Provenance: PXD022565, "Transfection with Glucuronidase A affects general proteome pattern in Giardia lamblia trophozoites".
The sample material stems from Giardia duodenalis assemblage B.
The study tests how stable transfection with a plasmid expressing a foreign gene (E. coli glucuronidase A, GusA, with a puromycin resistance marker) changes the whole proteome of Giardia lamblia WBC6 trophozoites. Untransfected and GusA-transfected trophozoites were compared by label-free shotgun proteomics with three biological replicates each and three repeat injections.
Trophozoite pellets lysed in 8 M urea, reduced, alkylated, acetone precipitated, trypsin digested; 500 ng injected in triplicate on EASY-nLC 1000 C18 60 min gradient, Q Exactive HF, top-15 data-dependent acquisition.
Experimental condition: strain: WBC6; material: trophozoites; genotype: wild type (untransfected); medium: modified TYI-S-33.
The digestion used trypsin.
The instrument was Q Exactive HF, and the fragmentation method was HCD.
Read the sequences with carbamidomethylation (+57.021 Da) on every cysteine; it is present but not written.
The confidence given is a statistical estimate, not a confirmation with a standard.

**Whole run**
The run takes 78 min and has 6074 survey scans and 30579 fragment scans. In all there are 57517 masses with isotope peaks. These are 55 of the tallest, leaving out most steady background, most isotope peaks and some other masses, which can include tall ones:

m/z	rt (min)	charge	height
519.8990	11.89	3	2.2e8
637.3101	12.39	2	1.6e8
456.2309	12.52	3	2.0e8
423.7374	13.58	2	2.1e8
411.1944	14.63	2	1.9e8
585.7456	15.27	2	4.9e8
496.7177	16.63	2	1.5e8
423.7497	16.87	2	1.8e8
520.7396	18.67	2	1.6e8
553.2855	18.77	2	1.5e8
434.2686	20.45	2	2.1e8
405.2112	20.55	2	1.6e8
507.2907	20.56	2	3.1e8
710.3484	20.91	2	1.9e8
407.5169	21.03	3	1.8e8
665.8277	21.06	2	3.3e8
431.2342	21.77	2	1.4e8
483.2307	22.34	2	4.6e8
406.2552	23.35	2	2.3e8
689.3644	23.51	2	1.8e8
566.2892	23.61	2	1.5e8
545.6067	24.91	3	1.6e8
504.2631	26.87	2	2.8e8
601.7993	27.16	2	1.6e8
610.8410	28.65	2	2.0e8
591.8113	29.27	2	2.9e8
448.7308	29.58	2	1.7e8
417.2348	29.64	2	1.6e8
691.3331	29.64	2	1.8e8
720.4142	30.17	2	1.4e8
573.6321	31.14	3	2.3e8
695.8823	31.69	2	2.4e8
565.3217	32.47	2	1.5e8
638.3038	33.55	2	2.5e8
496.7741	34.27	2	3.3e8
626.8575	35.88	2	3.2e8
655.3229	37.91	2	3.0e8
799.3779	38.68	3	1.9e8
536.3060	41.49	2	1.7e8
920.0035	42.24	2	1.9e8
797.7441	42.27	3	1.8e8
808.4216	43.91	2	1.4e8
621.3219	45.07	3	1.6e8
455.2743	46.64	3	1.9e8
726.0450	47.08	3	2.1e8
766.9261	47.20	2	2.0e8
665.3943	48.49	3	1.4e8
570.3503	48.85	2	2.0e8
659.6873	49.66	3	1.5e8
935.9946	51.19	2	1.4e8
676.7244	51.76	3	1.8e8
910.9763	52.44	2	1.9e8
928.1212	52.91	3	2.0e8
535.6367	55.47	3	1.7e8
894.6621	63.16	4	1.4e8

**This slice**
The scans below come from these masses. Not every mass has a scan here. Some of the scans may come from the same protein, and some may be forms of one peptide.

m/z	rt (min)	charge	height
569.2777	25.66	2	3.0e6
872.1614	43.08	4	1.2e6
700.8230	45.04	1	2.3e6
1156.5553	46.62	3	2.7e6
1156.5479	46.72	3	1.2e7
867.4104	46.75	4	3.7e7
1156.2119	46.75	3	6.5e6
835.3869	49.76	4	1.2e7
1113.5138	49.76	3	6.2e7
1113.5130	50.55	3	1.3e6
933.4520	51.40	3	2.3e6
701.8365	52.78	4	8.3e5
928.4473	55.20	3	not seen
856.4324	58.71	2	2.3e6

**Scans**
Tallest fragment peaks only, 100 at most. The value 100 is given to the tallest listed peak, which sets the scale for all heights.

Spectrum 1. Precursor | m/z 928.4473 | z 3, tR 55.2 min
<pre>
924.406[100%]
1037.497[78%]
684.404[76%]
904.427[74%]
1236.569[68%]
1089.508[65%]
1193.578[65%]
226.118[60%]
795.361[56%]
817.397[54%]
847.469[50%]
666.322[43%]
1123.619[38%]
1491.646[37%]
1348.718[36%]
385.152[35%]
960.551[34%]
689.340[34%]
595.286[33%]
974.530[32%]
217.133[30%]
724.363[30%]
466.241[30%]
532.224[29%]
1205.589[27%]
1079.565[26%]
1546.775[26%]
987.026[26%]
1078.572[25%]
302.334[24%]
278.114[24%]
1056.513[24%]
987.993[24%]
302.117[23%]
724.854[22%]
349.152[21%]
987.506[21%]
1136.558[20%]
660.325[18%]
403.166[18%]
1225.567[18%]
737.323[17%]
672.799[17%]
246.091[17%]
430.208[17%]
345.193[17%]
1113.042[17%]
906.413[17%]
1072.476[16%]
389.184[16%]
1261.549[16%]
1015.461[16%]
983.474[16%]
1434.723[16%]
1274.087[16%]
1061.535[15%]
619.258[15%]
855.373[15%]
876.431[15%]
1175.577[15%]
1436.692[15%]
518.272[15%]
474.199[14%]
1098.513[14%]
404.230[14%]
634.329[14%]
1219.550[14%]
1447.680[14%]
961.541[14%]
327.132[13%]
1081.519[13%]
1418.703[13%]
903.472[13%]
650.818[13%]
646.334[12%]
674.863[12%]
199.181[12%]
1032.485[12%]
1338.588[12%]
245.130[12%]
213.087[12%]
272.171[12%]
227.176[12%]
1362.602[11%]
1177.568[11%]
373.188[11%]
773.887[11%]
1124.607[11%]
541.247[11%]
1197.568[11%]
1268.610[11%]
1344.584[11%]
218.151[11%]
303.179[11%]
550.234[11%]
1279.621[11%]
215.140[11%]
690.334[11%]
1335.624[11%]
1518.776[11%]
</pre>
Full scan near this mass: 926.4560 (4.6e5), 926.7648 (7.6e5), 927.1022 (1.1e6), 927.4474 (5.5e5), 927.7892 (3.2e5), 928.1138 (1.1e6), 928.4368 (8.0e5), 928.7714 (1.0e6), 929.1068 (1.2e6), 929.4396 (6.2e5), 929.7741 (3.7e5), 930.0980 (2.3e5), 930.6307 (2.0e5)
Best match: AGPFGQIFRPDNFVFGQSGAGNNWAK selected as M+1
Match confidence: medium
Other candidates: AGPFGQ(deam)IFRPDNFVFGQSGAGNNWAK (very low)
From: Tubulin beta chain (QR46_4886, A0A132NM57)
Annotated peaks (first sequence):
* 904.427 = y(9)
* 1236.569 = y(12)
* 1089.508 = y(11)
* 226.118 = b(3)
* 817.397 = y(8)
* 689.340 = y(6)
* 974.530 = b(9)
* 724.363 = b(13)++
* 1205.589 = y(22)++
* 1546.775 = b(14)
* 1056.513 = y(19)++
* 430.208 = b(5)
* 345.193 = a(4)
* 1113.042 = y(20)++
* 1072.476 = y(11)-NH3
* 1015.461 = y(10)-NH3
* 983.474 = b(18)++
* 1274.087 = b(24)-H2O++
* 518.272 = y(4)
* 474.199 = int(PDNF)
* 404.230 = y(3)
* 1219.550 = y(12)-NH3
* 327.132 = int(PDN)
* 650.818 = b(12)++
* 1032.485 = y(10)
* 373.188 = b(4)
* 773.887 = b(14)++
* 541.247 = b(6)-NH3
* 218.151 = y(2)
* 1335.624 = y(13)
* 1518.776 = a(14)

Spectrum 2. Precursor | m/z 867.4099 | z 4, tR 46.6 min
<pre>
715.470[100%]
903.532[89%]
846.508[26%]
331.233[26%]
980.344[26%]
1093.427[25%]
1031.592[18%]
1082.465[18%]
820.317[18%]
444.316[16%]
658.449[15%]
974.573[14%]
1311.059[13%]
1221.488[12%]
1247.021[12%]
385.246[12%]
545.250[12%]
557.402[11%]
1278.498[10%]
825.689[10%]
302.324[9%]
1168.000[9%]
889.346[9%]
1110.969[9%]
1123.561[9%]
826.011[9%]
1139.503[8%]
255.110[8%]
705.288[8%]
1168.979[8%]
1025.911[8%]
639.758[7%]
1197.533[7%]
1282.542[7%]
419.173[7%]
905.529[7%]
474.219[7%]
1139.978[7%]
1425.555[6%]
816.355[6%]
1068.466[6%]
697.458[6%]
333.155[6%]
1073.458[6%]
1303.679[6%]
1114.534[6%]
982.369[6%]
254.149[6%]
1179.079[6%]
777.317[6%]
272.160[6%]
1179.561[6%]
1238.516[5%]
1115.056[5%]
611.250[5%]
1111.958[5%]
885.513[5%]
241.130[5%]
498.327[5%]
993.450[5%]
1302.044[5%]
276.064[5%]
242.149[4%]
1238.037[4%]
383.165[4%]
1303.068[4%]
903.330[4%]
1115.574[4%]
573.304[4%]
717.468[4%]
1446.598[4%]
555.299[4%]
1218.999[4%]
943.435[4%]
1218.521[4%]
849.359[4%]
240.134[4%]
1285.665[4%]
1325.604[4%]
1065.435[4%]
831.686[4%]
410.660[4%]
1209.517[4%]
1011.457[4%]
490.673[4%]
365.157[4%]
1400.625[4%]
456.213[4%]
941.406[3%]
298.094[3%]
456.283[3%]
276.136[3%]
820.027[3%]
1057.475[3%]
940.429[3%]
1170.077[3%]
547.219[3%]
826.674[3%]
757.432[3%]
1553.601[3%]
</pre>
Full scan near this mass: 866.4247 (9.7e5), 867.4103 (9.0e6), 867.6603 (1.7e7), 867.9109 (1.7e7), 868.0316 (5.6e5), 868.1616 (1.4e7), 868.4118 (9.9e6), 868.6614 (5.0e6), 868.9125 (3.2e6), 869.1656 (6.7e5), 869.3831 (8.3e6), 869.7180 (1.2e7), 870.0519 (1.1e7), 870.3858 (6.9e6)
Best match: KESEACDCLQGFQICHSLGGGTGAGMGTLLIAK
Match confidence: high
From: Tubulin beta chain (QR46_4886, A0A132NM57)
Annotated peaks:
* 715.470 = y(7)
* 903.532 = y(9)
* 846.508 = y(8)
* 331.233 = y(3)
* 980.344 = b(8)
* 1093.427 = b(9)
* 1031.592 = y(11)
* 1082.465 = b(18)++
* 820.317 = b(7)
* 444.316 = y(4)
* 658.449 = y(6)
* 974.573 = y(10)
* 1311.059 = b(25)++
* 1221.488 = b(10)
* 1247.021 = b(23)++
* 385.246 = int(GTLL)
* 545.250 = b(5)
* 557.402 = y(5)
* 1278.498 = b(11)
* 1168.000 = b(21)++
* 1110.969 = b(19)++
* 1123.561 = y(23)++
* 1139.503 = b(20)++
* 705.288 = b(6)
* 1025.911 = b(17)++
* 639.758 = b(11)++
* 1282.542 = b(24)++
* 474.219 = b(4)
* 1425.555 = b(12)
* 697.458 = y(7)-H2O
* 333.155 = int(QGF)
* 1073.458 = b(18)-H2O++
* 1303.679 = y(15)
* 254.149 = int(GTL-H2O)
* 1179.079 = y(24)-NH3++
* 777.317 = b(13)++
* 272.160 = int(GTL)
* 1238.516 = b(23)-NH3++
* 1115.056 = y(23)-NH3++
* 611.250 = b(10)++
* 885.513 = y(9)-H2O
* 1302.044 = b(25)-H2O++
* 276.064 = int(CD)
* 242.149 = int(LQ)
* 1238.037 = b(23)-H2O++
* 1446.598 = b(28)-H2O++
* 1218.521 = b(22)++
* 240.134 = b(2)-H2O
* 1065.435 = a(9)
* 831.686 = b(23)+++
* 410.660 = b(7)++
* 1209.517 = b(22)-H2O++
* 490.673 = b(8)++
* 456.213 = b(4)-H2O
* 298.094 = int(CH)
* 276.136 = int(FQ)
* 547.219 = b(9)++

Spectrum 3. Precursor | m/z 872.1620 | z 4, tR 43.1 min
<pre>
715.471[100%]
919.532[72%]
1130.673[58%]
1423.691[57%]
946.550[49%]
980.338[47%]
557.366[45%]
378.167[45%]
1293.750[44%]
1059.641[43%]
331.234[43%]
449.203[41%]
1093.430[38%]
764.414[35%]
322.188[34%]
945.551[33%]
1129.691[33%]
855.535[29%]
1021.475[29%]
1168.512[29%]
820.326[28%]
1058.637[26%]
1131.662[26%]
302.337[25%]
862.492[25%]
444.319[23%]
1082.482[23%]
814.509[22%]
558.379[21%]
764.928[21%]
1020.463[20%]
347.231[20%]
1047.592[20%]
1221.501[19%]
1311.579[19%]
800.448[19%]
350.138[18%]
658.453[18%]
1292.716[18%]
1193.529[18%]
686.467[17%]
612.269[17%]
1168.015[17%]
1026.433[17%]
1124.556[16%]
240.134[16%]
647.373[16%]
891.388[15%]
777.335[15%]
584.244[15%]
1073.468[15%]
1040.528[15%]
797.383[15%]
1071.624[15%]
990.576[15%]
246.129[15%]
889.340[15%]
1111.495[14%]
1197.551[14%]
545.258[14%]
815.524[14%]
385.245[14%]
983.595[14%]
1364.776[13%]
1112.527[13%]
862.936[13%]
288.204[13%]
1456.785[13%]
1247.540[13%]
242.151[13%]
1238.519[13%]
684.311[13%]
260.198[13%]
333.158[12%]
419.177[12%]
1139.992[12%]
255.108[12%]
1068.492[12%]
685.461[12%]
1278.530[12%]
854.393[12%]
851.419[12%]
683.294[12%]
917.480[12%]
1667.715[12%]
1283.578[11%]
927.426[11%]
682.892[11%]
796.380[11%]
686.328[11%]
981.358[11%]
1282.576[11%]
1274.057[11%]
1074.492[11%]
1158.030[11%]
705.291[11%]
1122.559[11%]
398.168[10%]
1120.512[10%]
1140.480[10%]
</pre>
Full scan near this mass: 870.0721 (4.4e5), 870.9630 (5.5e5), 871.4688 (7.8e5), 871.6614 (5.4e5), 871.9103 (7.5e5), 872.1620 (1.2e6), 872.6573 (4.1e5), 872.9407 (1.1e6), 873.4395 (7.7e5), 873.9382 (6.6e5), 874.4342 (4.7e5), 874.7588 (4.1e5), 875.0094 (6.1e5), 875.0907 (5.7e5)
Best match: KESEACDCLQGFQICHSLGGGTGAGM(ox)GTLLIAK selected as M+3
Match confidence: fairly high
Other candidates: KESEACDCLQGFQ(deam)ICHSLGGGTGAGM(ox)GTLLIAK selected as M+2 (very low)
A deamidated peptide is hard to tell from a heavier isotope of the unmodified one.
From: Tubulin beta chain (QR46_4886, A0A132NM57)
Annotated peaks (first sequence):
* 715.471 = y(7)
* 919.532 = y(9)
* 980.338 = b(8)
* 331.234 = y(3)
* 1093.430 = b(9)
* 855.535 = y(9)-CH4SO
* 1168.512 = b(21)++ isotope
* 820.326 = b(7)
* 862.492 = y(8)
* 444.319 = y(4)
* 1082.482 = b(18)++
* 1047.592 = y(11)
* 1221.501 = b(10)
* 658.453 = y(6)
* 1168.015 = b(21)++
* 240.134 = b(2)-H2O
* 777.335 = b(13)++
* 1073.468 = b(18)-H2O++
* 990.576 = y(10)
* 545.258 = b(5)
* 385.245 = int(GTLL)
* 983.595 = y(11)-CH4SO
* 1238.519 = b(23)-NH3++
* 333.158 = int(QGF)
* 1278.530 = b(11)
* 1282.576 = b(24)++
* 1274.057 = b(24)-NH3++
* 705.291 = b(6)
* 1122.559 = y(23)-H2O++

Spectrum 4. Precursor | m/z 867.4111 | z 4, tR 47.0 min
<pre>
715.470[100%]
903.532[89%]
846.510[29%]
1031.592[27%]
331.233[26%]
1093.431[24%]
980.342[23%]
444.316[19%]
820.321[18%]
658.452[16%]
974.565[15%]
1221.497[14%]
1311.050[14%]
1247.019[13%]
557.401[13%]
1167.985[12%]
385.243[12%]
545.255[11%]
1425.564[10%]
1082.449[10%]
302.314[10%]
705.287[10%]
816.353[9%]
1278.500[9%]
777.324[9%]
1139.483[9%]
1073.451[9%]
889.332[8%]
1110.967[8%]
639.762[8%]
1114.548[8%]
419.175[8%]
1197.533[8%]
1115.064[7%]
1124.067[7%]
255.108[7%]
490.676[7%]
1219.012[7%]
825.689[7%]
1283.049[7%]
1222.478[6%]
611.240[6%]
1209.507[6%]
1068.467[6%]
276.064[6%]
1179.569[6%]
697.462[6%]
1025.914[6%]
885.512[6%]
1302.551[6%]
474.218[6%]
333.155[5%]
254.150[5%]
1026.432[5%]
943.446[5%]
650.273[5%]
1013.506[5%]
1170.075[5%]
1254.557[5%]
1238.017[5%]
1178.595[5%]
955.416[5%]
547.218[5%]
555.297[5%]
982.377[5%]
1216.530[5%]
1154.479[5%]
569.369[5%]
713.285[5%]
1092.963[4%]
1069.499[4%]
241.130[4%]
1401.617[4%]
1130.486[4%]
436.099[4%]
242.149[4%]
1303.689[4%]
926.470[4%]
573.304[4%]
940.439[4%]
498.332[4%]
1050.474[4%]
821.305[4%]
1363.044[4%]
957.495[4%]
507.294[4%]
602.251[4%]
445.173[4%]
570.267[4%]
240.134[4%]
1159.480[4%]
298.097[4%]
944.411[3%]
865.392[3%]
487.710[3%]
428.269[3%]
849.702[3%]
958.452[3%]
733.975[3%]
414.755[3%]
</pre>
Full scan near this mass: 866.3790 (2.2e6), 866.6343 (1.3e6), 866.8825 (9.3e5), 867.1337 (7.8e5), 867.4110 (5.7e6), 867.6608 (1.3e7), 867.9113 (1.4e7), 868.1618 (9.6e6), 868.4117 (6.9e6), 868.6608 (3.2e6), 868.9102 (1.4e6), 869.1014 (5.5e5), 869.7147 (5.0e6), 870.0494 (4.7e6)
Same precursor as scan 2 and at about the same time. Recurring here: scan 2's y(5), y(6), y(7), y(8), y(9), y(10), y(11) and y(15).
Best match: KESEACDCLQGFQICHSLGGGTGAGMGTLLIAK
Match confidence: high
From: Tubulin beta chain (QR46_4886, A0A132NM57)
Annotated peaks:
* 715.470 = y(7)
* 903.532 = y(9)
* 846.510 = y(8)
* 1031.592 = y(11)
* 331.233 = y(3)
* 1093.431 = b(9)
* 980.342 = b(8)
* 444.316 = y(4)
* 820.321 = b(7)
* 658.452 = y(6)
* 974.565 = y(10)
* 1221.497 = b(10)
* 1311.050 = b(25)++
* 1247.019 = b(23)++
* 557.401 = y(5)
* 1167.985 = b(21)++
* 385.243 = int(GTLL)
* 545.255 = b(5)
* 1425.564 = b(12)
* 1082.449 = b(18)++
* 705.287 = b(6)
* 1278.500 = b(11)
* 777.324 = b(13)++
* 1139.483 = b(20)++
* 1073.451 = b(18)-H2O++
* 1110.967 = b(19)++
* 639.762 = b(11)++
* 1114.548 = y(23)-H2O++
* 1115.064 = y(23)-NH3++
* 490.676 = b(8)++
* 611.240 = b(10)++
* 1209.507 = b(22)-H2O++
* 276.064 = int(CD)
* 697.462 = y(7)-H2O
* 1025.914 = b(17)++
* 885.512 = y(9)-H2O
* 1302.551 = b(25)-NH3++
* 474.218 = b(4)
* 333.155 = int(QGF)
* 1238.017 = b(23)-H2O++
* 1178.595 = y(24)-H2O++
* 547.218 = b(9)++
* 713.285 = b(12)++
* 1130.486 = b(20)-H2O++
* 242.149 = int(LQ)
* 1303.689 = y(15)
* 957.495 = y(20)++
* 507.294 = y(11)-H2O++
* 602.251 = b(10)-H2O++
* 240.134 = b(2)-H2O
* 1159.480 = b(21)-NH3++
* 298.097 = int(CH)
* 414.755 = y(8)-H2O++

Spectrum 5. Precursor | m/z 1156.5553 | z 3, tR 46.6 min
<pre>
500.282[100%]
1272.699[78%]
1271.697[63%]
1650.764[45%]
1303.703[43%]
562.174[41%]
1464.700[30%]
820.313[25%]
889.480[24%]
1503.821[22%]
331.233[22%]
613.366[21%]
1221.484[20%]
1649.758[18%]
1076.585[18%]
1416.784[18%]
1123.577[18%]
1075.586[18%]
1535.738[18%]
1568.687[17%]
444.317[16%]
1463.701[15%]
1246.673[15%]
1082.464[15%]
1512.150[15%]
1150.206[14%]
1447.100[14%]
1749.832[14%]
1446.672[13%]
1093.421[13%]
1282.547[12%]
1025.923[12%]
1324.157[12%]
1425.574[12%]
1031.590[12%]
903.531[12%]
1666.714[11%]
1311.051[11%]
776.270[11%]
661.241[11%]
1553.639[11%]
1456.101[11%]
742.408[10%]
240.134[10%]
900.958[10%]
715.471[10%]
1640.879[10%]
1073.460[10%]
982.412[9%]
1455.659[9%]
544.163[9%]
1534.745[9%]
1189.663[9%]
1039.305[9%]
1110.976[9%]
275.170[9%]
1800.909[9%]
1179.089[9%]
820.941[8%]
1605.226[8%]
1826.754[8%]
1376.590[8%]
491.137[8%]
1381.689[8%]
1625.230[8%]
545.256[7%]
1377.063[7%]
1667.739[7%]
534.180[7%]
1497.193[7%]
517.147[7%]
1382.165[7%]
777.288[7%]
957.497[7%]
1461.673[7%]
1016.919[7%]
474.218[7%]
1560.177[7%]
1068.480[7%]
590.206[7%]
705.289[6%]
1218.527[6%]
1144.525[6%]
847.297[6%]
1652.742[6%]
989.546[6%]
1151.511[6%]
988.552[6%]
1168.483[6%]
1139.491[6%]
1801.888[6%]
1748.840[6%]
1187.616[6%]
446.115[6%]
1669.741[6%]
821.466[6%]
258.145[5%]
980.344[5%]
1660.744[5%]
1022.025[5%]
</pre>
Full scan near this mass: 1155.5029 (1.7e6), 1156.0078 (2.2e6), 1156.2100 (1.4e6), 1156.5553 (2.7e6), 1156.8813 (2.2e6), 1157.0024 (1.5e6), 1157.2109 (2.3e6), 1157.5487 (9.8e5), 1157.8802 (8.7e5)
Best match: KESEACDCLQGFQICHSLGGGTGAGMGTLLIAK selected as M+1
Match confidence: fairly high
From: Tubulin beta chain (QR46_4886, A0A132NM57)
Annotated peaks:
* 1303.703 = y(15)
* 820.313 = b(7)
* 1503.821 = y(17)
* 331.233 = y(3)
* 1221.484 = b(10)
* 1416.784 = y(16)
* 1123.577 = y(23)++
* 1568.687 = b(30)++
* 444.317 = y(4)
* 1246.673 = y(14)
* 1082.464 = b(18)++
* 1512.150 = b(29)++
* 1150.206 = precursor-H2O+++
* 1447.100 = b(28)-NH3++
* 1093.421 = b(9)
* 1282.547 = b(24)++
* 1025.923 = b(17)++
* 1324.157 = y(26)++
* 1425.574 = b(12)
* 1031.590 = y(11)
* 903.531 = y(9)
* 1666.714 = b(14)
* 1311.051 = b(25)++
* 1553.639 = b(13)
* 240.134 = b(2)-H2O
* 900.958 = y(19)++
* 715.471 = y(7)
* 1640.879 = y(18)
* 1073.460 = b(18)-H2O++
* 982.412 = b(16)++
* 1189.663 = y(13)
* 1110.976 = b(19)++
* 1800.909 = y(19)
* 1179.089 = y(24)-NH3++
* 820.941 = y(18)++
* 1605.226 = y(31)++
* 1826.754 = b(15)
* 1376.590 = b(26)++
* 1381.689 = y(27)++
* 1625.230 = b(31)++
* 545.256 = b(5)
* 1497.193 = y(29)++
* 957.497 = y(20)++
* 1461.673 = y(28)++
* 1016.919 = b(17)-H2O++
* 474.218 = b(4)
* 1560.177 = b(30)-NH3++
* 705.289 = b(6)
* 1218.527 = b(22)++
* 1139.491 = b(20)++
* 1187.616 = y(24)++
* 258.145 = b(2)
* 980.344 = b(8)
* 1660.744 = b(32)++

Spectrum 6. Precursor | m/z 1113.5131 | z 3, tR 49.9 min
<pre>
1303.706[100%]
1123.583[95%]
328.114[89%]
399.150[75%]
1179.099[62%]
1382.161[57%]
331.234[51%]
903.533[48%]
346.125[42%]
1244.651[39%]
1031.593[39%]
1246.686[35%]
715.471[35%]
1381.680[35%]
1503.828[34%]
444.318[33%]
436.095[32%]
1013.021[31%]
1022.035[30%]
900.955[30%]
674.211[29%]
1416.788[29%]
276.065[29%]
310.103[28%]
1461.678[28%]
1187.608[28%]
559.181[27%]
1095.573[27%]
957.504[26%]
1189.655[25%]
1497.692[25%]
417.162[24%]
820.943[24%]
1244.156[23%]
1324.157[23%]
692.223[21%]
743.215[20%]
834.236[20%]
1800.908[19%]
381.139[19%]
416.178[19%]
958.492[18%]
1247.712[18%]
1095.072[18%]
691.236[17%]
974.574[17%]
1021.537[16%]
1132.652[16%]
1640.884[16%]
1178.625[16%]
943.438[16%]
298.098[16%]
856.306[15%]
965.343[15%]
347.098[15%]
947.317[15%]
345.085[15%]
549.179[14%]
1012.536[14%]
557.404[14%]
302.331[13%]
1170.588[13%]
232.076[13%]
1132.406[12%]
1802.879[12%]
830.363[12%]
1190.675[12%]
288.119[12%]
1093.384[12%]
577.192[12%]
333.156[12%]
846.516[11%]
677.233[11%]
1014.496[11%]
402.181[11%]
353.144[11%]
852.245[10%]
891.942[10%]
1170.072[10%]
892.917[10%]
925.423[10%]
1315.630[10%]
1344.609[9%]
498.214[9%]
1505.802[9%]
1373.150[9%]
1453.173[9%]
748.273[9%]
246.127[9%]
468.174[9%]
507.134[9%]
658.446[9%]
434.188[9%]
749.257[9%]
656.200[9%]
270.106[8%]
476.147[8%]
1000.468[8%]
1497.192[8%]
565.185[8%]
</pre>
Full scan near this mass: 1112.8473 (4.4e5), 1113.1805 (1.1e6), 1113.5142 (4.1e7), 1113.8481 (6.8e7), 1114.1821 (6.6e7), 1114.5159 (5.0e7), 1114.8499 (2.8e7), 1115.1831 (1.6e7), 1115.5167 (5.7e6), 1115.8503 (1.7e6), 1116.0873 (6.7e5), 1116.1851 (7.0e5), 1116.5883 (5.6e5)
Against scan 2, this peptide measures about 128.09 Da lighter. Recurring here: that scan's y(6), y(7), y(8), y(9), y(10), y(11), y(15) and y(23)++. Shifted by that mass: that scan's b(4) to 346.125 (b(3) here), b(5) to 417.162 (b(4) here), b(6) to 577.192 (b(5) here), b(7) to 692.223 (b(6) here), b(8) to 852.245 (b(7) here).
Best match: ESEACDCLQGFQICHSLGGGTGAGMGTLLIAK
Match confidence: high
From: Tubulin beta chain (QR46_4886, A0A132NM57)
Annotated peaks:
* 1303.706 = y(15)
* 1123.583 = y(23)++
* 328.114 = b(3)-H2O
* 399.150 = b(4)-H2O
* 1179.099 = y(24)-NH3++
* 331.234 = y(3)
* 903.533 = y(9)
* 346.125 = b(3)
* 1244.651 = y(25)++ isotope
* 1031.593 = y(11)
* 1246.686 = y(14)
* 715.471 = y(7)
* 1381.680 = y(27)++
* 1503.828 = y(17)
* 444.318 = y(4)
* 436.095 = int(CDC)
* 1013.021 = y(21)-NH3++
* 1022.035 = y(21)++ isotope
* 900.955 = y(19)++
* 674.211 = b(6)-H2O
* 1416.788 = y(16)
* 276.065 = int(CD)
* 1461.678 = y(28)++
* 1187.608 = y(24)++
* 559.181 = b(5)-H2O
* 1095.573 = y(22)++ isotope
* 957.504 = y(20)++
* 1189.655 = y(13)
* 1497.692 = y(29)++ isotope
* 417.162 = b(4)
* 820.943 = y(18)++
* 1244.156 = y(25)++
* 1324.157 = y(26)++
* 692.223 = b(6)
* 834.236 = b(7)-H2O
* 1800.908 = y(19)
* 1095.072 = y(22)++
* 974.574 = y(10)
* 1021.537 = y(21)++
* 1132.652 = y(12)
* 1640.884 = y(18)
* 298.098 = int(CH)
* 965.343 = b(8)
* 947.317 = b(8)-H2O
* 549.179 = int(CDCL)
* 1012.536 = y(21)-H2O++
* 557.404 = y(5)
* 232.076 = int(AC)
* 1132.406 = b(10)-H2O
* 288.119 = int(SEA)
* 1093.384 = b(9)
* 577.192 = b(5)
* 333.156 = int(QGF)
* 846.516 = y(8)
* 402.181 = int(CLQ)
* 852.245 = b(7)
* 891.942 = y(19)-H2O++
* 1315.630 = y(26)-NH3++
* 498.214 = int(ICHS)
* 1373.150 = y(27)-NH3++
* 1453.173 = y(28)-NH3++
* 507.134 = int(ACDC)
* 658.446 = y(6)
* 270.106 = int(SEA-H2O)
* 476.147 = int(EACD)
* 1497.192 = y(29)++

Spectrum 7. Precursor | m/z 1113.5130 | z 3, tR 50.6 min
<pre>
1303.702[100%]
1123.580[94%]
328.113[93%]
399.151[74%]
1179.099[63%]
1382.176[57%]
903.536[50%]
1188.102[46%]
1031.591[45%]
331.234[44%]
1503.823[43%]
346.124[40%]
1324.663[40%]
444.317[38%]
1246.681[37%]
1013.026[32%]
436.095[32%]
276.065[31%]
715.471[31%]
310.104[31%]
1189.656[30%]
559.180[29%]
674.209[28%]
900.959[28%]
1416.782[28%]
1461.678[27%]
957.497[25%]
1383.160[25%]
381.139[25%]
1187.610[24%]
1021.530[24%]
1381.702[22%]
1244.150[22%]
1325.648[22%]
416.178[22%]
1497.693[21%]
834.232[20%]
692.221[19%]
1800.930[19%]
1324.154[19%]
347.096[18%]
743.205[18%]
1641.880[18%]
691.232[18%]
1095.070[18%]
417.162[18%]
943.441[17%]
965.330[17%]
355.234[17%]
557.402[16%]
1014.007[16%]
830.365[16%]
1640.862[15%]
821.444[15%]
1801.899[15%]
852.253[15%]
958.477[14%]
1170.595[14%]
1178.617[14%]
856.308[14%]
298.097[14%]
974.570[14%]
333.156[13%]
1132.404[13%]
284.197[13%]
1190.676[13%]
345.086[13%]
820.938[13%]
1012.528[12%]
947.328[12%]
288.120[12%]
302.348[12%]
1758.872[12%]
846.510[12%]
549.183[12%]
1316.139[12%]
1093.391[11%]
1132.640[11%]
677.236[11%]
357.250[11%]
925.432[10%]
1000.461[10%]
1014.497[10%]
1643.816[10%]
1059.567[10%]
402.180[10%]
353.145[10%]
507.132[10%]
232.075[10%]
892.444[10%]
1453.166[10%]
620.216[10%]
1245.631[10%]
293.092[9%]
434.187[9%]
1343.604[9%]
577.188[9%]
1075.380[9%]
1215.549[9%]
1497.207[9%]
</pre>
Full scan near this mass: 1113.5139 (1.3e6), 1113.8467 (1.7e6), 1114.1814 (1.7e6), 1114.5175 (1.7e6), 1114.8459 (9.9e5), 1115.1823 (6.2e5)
The same precursor as scan 6. The peaks in common include scan 6's y(21)++, y(22)++, y(23)++, y(24)++, y(25)++, y(26)++, y(28)++ and y(29)++.
Best match: ESEACDCLQGFQICHSLGGGTGAGMGTLLIAK
Match confidence: high
From: Tubulin beta chain (QR46_4886, A0A132NM57)
Annotated peaks:
* 1303.702 = y(15)
* 1123.580 = y(23)++
* 328.113 = b(3)-H2O
* 399.151 = b(4)-H2O
* 1179.099 = y(24)-NH3++
* 903.536 = y(9)
* 1188.102 = y(24)++ isotope
* 1031.591 = y(11)
* 331.234 = y(3)
* 1503.823 = y(17)
* 346.124 = b(3)
* 1324.663 = y(26)++ isotope
* 444.317 = y(4)
* 1246.681 = y(14)
* 1013.026 = y(21)-NH3++
* 436.095 = int(CDC)
* 276.065 = int(CD)
* 715.471 = y(7)
* 1189.656 = y(13)
* 559.180 = b(5)-H2O
* 674.209 = b(6)-H2O
* 900.959 = y(19)++
* 1416.782 = y(16)
* 1461.678 = y(28)++
* 957.497 = y(20)++
* 1187.610 = y(24)++
* 1021.530 = y(21)++
* 1244.150 = y(25)++
* 834.232 = b(7)-H2O
* 692.221 = b(6)
* 1800.930 = y(19)
* 1324.154 = y(26)++
* 1095.070 = y(22)++
* 417.162 = b(4)
* 965.330 = b(8)
* 557.402 = y(5)
* 1640.862 = y(18)
* 821.444 = y(18)++ isotope
* 852.253 = b(7)
* 1178.617 = y(24)-H2O++
* 298.097 = int(CH)
* 974.570 = y(10)
* 333.156 = int(QGF)
* 1132.404 = b(10)-H2O
* 820.938 = y(18)++
* 1012.528 = y(21)-H2O++
* 947.328 = b(8)-H2O
* 288.120 = int(SEA)
* 846.510 = y(8)
* 549.183 = int(CDCL)
* 1093.391 = b(9)
* 1132.640 = y(12)
* 402.180 = int(CLQ)
* 507.132 = int(ACDC)
* 232.075 = int(AC)
* 892.444 = y(19)-NH3++
* 1453.166 = y(28)-NH3++
* 577.188 = b(5)
* 1075.380 = b(9)-H2O
* 1497.207 = y(29)++

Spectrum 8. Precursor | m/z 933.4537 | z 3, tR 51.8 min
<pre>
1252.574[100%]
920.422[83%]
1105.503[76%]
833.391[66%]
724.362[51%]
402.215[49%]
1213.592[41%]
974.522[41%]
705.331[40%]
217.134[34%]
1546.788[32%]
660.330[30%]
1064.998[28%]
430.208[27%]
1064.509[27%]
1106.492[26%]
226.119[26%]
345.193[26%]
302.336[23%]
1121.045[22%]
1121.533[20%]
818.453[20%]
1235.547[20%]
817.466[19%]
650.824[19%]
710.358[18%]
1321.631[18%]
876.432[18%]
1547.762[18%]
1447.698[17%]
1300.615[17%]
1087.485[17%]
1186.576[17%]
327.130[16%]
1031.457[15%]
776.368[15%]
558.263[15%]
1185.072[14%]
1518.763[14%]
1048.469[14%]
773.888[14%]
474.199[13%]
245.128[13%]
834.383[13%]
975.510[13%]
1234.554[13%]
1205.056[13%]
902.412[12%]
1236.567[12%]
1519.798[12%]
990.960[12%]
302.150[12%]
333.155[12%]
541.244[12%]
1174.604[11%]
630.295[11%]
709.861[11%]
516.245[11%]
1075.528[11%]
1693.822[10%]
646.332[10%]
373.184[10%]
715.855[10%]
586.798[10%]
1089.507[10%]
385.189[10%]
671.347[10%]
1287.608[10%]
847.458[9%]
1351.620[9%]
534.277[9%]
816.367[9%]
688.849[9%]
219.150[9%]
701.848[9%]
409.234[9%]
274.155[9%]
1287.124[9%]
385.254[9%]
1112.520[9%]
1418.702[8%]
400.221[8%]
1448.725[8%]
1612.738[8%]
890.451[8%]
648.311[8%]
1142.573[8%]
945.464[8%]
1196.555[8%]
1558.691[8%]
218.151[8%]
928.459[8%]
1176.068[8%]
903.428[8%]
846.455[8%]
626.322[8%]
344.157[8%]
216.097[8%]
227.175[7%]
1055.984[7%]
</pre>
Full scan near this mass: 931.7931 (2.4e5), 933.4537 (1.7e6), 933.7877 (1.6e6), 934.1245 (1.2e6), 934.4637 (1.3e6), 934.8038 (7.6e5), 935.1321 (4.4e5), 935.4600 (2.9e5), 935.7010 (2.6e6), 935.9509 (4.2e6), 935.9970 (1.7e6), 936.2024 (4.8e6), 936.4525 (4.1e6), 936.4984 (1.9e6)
Best match: AGPFGQIFRPDNFVFGQSGAGNNW(ox)AK
Match confidence: medium
From: Tubulin beta chain (QR46_4886, A0A132NM57), if the peptide is right
Annotated peaks:
* 1252.574 = y(12)
* 920.422 = y(9)
* 1105.503 = y(11)
* 833.391 = y(8)
* 724.362 = b(13)++
* 402.215 = y(3)-H2O
* 1213.592 = y(22)++
* 974.522 = b(9)
* 705.331 = y(6)
* 217.134 = int(PF-CO)
* 1546.788 = b(14)
* 430.208 = b(5)
* 1064.509 = y(19)++
* 226.119 = b(3)
* 345.193 = a(4)
* 1121.045 = y(20)++
* 1235.547 = y(12)-NH3
* 650.824 = b(12)++
* 1447.698 = b(13)
* 1087.485 = y(11)-H2O
* 327.130 = int(PDN)
* 1031.457 = y(10)-NH3
* 776.368 = y(7)
* 558.263 = b(6)
* 1185.072 = y(21)++
* 1048.469 = y(10)
* 773.888 = b(14)++
* 474.199 = int(PDNF)
* 245.128 = int(PF)
* 1234.554 = y(12)-H2O
* 1205.056 = y(22)-NH3++
* 902.412 = y(9)-H2O
* 990.960 = y(18)++
* 302.150 = int(GPF)
* 333.155 = int(FGQ)
* 541.244 = b(6)-NH3
* 1693.822 = b(15)
* 373.184 = b(4)
* 715.855 = b(13)-NH3++
* 671.347 = b(7)
* 1351.620 = y(13)
* 534.277 = y(4)
* 816.367 = y(8)-NH3
* 1287.124 = y(23)++
* 1112.520 = y(20)-NH3++
* 1612.738 = y(15)
* 648.311 = y(5)
* 218.151 = y(2)
* 1176.068 = y(21)-H2O++
* 344.157 = int(QSGA)
* 216.097 = int(QS)
* 1055.984 = y(19)-NH3++

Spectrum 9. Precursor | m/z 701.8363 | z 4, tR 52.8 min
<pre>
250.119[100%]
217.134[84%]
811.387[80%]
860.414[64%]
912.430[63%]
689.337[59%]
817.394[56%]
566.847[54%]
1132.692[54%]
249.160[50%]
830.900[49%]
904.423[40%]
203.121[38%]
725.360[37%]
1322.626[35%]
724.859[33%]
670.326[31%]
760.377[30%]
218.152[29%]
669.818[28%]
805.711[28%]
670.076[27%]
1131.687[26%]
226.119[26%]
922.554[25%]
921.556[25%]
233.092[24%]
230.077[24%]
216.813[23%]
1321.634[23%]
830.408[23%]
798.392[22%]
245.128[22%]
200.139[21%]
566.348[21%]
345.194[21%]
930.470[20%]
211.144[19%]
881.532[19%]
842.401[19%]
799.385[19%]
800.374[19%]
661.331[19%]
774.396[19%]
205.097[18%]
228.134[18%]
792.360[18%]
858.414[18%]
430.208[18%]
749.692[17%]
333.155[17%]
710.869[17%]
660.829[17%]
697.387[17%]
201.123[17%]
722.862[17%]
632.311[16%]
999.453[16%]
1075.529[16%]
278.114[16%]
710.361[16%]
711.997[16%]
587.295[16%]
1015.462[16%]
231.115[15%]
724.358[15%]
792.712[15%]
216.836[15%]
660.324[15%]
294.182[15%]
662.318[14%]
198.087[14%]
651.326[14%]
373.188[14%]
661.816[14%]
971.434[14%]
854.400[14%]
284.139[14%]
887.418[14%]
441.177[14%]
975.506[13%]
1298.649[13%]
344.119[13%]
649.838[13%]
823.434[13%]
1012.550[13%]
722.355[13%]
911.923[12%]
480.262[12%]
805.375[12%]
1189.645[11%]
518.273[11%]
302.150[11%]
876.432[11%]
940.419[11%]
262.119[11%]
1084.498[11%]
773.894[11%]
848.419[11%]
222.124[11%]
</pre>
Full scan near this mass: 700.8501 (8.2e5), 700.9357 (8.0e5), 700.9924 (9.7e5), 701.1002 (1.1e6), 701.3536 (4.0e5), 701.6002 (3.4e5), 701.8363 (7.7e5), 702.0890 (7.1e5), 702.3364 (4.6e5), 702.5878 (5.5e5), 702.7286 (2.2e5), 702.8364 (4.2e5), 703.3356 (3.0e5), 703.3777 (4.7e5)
Best match: AGPFGQIFRPDNFVFGQSGAGNNWAK plus a sodium ion in place of a proton (+21.982 Da), site not determined
Match confidence: fairly high
From: Tubulin beta chain (QR46_4886, A0A132NM57)
Annotated peaks:
* 811.387 = y(22)+++
* 860.414 = y(23)+++
* 689.337 = y(6)
* 817.394 = y(8)
* 904.423 = y(9)
* 1322.626 = b(12)
* 760.377 = y(7)
* 218.152 = y(2)
* 226.119 = b(3)
* 200.139 = y(2)-H2O
* 345.194 = a(4)
* 800.374 = y(8)-NH3
* 858.414 = b(15)++
* 430.208 = b(5)
* 749.692 = y(20)+++
* 333.155 = int(FGQ)
* 201.123 = y(2)-NH3
* 632.311 = y(5)
* 711.997 = y(19)+++
* 1015.462 = y(10)-NH3
* 662.318 = b(12)++ isotope
* 373.188 = b(4)
* 661.816 = b(12)++
* 518.273 = y(4)
* 302.150 = int(GPF)

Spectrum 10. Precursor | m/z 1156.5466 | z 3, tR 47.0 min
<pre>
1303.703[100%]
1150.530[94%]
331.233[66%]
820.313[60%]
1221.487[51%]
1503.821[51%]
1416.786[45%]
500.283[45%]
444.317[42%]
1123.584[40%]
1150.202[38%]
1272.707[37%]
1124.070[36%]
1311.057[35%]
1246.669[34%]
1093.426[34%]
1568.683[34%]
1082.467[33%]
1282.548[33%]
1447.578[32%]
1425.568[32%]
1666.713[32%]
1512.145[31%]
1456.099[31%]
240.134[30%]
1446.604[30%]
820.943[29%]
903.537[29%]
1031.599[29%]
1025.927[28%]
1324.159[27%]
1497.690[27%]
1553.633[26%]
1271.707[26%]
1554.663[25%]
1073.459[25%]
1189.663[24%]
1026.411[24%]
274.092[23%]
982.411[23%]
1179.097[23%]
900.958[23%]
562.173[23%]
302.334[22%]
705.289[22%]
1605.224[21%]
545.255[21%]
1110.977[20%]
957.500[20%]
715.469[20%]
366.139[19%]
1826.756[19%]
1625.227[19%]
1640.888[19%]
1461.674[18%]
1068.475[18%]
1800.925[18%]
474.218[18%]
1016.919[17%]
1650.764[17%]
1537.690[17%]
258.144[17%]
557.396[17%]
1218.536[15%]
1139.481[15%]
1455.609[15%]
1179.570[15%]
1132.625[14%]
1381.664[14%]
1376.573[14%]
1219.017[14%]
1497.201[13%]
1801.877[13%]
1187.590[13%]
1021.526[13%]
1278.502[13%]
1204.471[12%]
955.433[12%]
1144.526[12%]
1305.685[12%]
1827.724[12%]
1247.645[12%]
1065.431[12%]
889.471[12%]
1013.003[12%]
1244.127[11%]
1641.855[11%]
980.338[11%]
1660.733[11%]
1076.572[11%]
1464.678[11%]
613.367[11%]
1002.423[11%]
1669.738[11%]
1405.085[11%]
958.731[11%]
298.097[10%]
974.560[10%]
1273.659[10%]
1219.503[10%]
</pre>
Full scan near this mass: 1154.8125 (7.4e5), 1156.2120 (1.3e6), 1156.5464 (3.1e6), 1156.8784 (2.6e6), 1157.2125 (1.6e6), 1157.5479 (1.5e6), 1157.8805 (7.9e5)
Best match: KESEACDCLQGFQICHSLGGGTGAGMGTLLIAK selected as M+1
Match confidence: high
From: Tubulin beta chain (QR46_4886, A0A132NM57)
Annotated peaks:
* 1303.703 = y(15)
* 1150.530 = precursor-NH3+++
* 331.233 = y(3)
* 820.313 = b(7)
* 1221.487 = b(10)
* 1503.821 = y(17)
* 1416.786 = y(16)
* 444.317 = y(4)
* 1123.584 = y(23)++
* 1150.202 = precursor-H2O+++
* 1311.057 = b(25)++
* 1246.669 = y(14)
* 1093.426 = b(9)
* 1568.683 = b(30)++
* 1082.467 = b(18)++
* 1282.548 = b(24)++
* 1425.568 = b(12)
* 1666.713 = b(14)
* 1512.145 = b(29)++
* 240.134 = b(2)-H2O
* 1446.604 = b(28)-H2O++
* 820.943 = y(18)++
* 903.537 = y(9)
* 1031.599 = y(11)
* 1025.927 = b(17)++
* 1324.159 = y(26)++
* 1497.690 = y(29)++ isotope
* 1553.633 = b(13)
* 1073.459 = b(18)-H2O++
* 1189.663 = y(13)
* 982.411 = b(16)++
* 1179.097 = y(24)-NH3++
* 900.958 = y(19)++
* 705.289 = b(6)
* 1605.224 = y(31)++
* 545.255 = b(5)
* 1110.977 = b(19)++
* 957.500 = y(20)++
* 715.469 = y(7)
* 1826.756 = b(15)
* 1625.227 = b(31)++
* 1640.888 = y(18)
* 1461.674 = y(28)++
* 1800.925 = y(19)
* 474.218 = b(4)
* 1016.919 = b(17)-H2O++
* 258.144 = b(2)
* 557.396 = y(5)
* 1218.536 = b(22)++
* 1139.481 = b(20)++
* 1455.609 = b(28)++
* 1132.625 = y(12)
* 1381.664 = y(27)++
* 1376.573 = b(26)++
* 1497.201 = y(29)++
* 1187.590 = y(24)++
* 1021.526 = y(21)++
* 1278.502 = b(11)
* 1204.471 = b(10)-NH3
* 1065.431 = a(9)
* 1013.003 = y(21)-NH3++
* 1244.127 = y(25)++
* 980.338 = b(8)
* 1660.733 = b(32)++
* 1669.738 = y(32)++
* 1405.085 = b(27)++
* 298.097 = int(CH)
* 974.560 = y(10)

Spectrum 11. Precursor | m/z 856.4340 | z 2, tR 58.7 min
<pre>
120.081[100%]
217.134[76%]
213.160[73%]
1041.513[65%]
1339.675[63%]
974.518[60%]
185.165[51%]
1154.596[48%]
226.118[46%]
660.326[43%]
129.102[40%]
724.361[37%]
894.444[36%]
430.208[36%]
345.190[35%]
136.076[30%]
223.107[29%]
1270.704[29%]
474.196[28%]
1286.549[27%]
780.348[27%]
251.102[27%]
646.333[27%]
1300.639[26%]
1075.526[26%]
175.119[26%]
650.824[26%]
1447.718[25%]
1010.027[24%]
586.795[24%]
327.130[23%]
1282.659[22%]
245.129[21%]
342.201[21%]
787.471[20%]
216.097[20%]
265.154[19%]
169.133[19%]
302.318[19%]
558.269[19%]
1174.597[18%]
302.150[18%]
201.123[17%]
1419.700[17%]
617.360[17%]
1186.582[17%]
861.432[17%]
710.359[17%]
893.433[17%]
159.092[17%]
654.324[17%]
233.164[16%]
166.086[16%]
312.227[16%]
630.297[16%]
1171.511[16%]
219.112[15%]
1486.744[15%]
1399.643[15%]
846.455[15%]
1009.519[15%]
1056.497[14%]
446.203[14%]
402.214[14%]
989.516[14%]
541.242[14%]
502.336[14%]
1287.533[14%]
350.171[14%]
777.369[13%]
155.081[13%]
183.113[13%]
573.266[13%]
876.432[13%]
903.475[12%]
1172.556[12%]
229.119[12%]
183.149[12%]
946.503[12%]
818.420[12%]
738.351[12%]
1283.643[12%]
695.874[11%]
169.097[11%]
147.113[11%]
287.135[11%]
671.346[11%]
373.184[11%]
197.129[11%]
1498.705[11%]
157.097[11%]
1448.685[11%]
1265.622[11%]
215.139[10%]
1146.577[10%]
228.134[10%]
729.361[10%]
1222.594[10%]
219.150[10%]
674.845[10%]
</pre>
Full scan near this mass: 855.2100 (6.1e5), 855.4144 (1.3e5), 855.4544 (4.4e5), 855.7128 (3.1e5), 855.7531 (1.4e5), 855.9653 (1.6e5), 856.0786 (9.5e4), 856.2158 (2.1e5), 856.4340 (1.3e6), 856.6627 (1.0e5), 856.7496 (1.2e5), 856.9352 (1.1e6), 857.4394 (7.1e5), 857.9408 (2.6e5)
Against scan 9, the neutral mass is about 1092.46 Da lighter. Recurring here: that scan's b(3), b(4) and b(5).
Best match: AGPFGQIFRPDNFVF
Match confidence: high
From: Tubulin beta chain (QR46_4886, A0A132NM57)
Annotated peaks:
* 120.081 = immonium F
* 1041.513 = y(8)
* 1339.675 = y(11)
* 974.518 = b(9)
* 1154.596 = y(9)
* 226.118 = b(3)
* 724.361 = b(13)++
* 894.444 = y(7)
* 430.208 = b(5)
* 345.190 = a(4)
* 474.196 = int(PDNF)
* 1300.639 = b(12)
* 650.824 = b(12)++
* 1447.718 = b(13)
* 327.130 = int(PDN)
* 1282.659 = y(10)
* 265.154 = y(2)
* 558.269 = b(6)
* 302.150 = int(GPF)
* 654.324 = b(7)-NH3
* 166.086 = y(1)
* 1486.744 = y(12)
* 402.214 = a(5)
* 541.242 = b(6)-NH3
* 573.266 = int(PDNFV)
* 876.432 = y(7)-H2O
* 818.420 = b(8)
* 738.351 = y(6)
* 671.346 = b(7)
* 373.184 = b(4)
* 1265.622 = y(10)-NH3

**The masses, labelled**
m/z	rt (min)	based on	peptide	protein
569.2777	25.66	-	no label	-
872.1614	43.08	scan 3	KESEACDCLQGFQICHSLGGGTGAGM(ox)GTLLIAK selected as M+3	Tubulin beta chain (A0A132NM57)
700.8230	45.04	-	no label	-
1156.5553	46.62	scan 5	KESEACDCLQGFQICHSLGGGTGAGMGTLLIAK selected as M+1	Tubulin beta chain (A0A132NM57)
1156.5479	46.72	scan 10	KESEACDCLQGFQICHSLGGGTGAGMGTLLIAK selected as M+1	Tubulin beta chain (A0A132NM57)
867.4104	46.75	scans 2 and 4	KESEACDCLQGFQICHSLGGGTGAGMGTLLIAK	Tubulin beta chain (A0A132NM57)
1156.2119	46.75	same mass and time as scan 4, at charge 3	KESEACDCLQGFQICHSLGGGTGAGMGTLLIAK	Tubulin beta chain (A0A132NM57)
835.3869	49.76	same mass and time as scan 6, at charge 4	ESEACDCLQGFQICHSLGGGTGAGMGTLLIAK	Tubulin beta chain (A0A132NM57)
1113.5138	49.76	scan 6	ESEACDCLQGFQICHSLGGGTGAGMGTLLIAK	Tubulin beta chain (A0A132NM57)
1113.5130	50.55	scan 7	ESEACDCLQGFQICHSLGGGTGAGMGTLLIAK	Tubulin beta chain (A0A132NM57)
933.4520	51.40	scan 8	AGPFGQIFRPDNFVFGQSGAGNNW(ox)AK (uncertain)	Tubulin beta chain (A0A132NM57), if the peptide is right
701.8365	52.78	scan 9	AGPFGQIFRPDNFVFGQSGAGNNWAK, carrying a sodium ion in place of a proton (+21.982 Da) at an undetermined site	Tubulin beta chain (A0A132NM57)
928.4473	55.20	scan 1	AGPFGQIFRPDNFVFGQSGAGNNWAK selected as M+1 (modification uncertain)	Tubulin beta chain (A0A132NM57)
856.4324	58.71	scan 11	AGPFGQIFRPDNFVF	Tubulin beta chain (A0A132NM57)

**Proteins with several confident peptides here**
- Scans 1, 2, 3, 4, 5, 6, 7, 9, 10 and 11: 4 peptides of Tubulin beta chain (QR46_4886, A0A132NM57). These scans cover residues 78-103 and 122-154 of its 447 residues. Scan 8 may belong here too.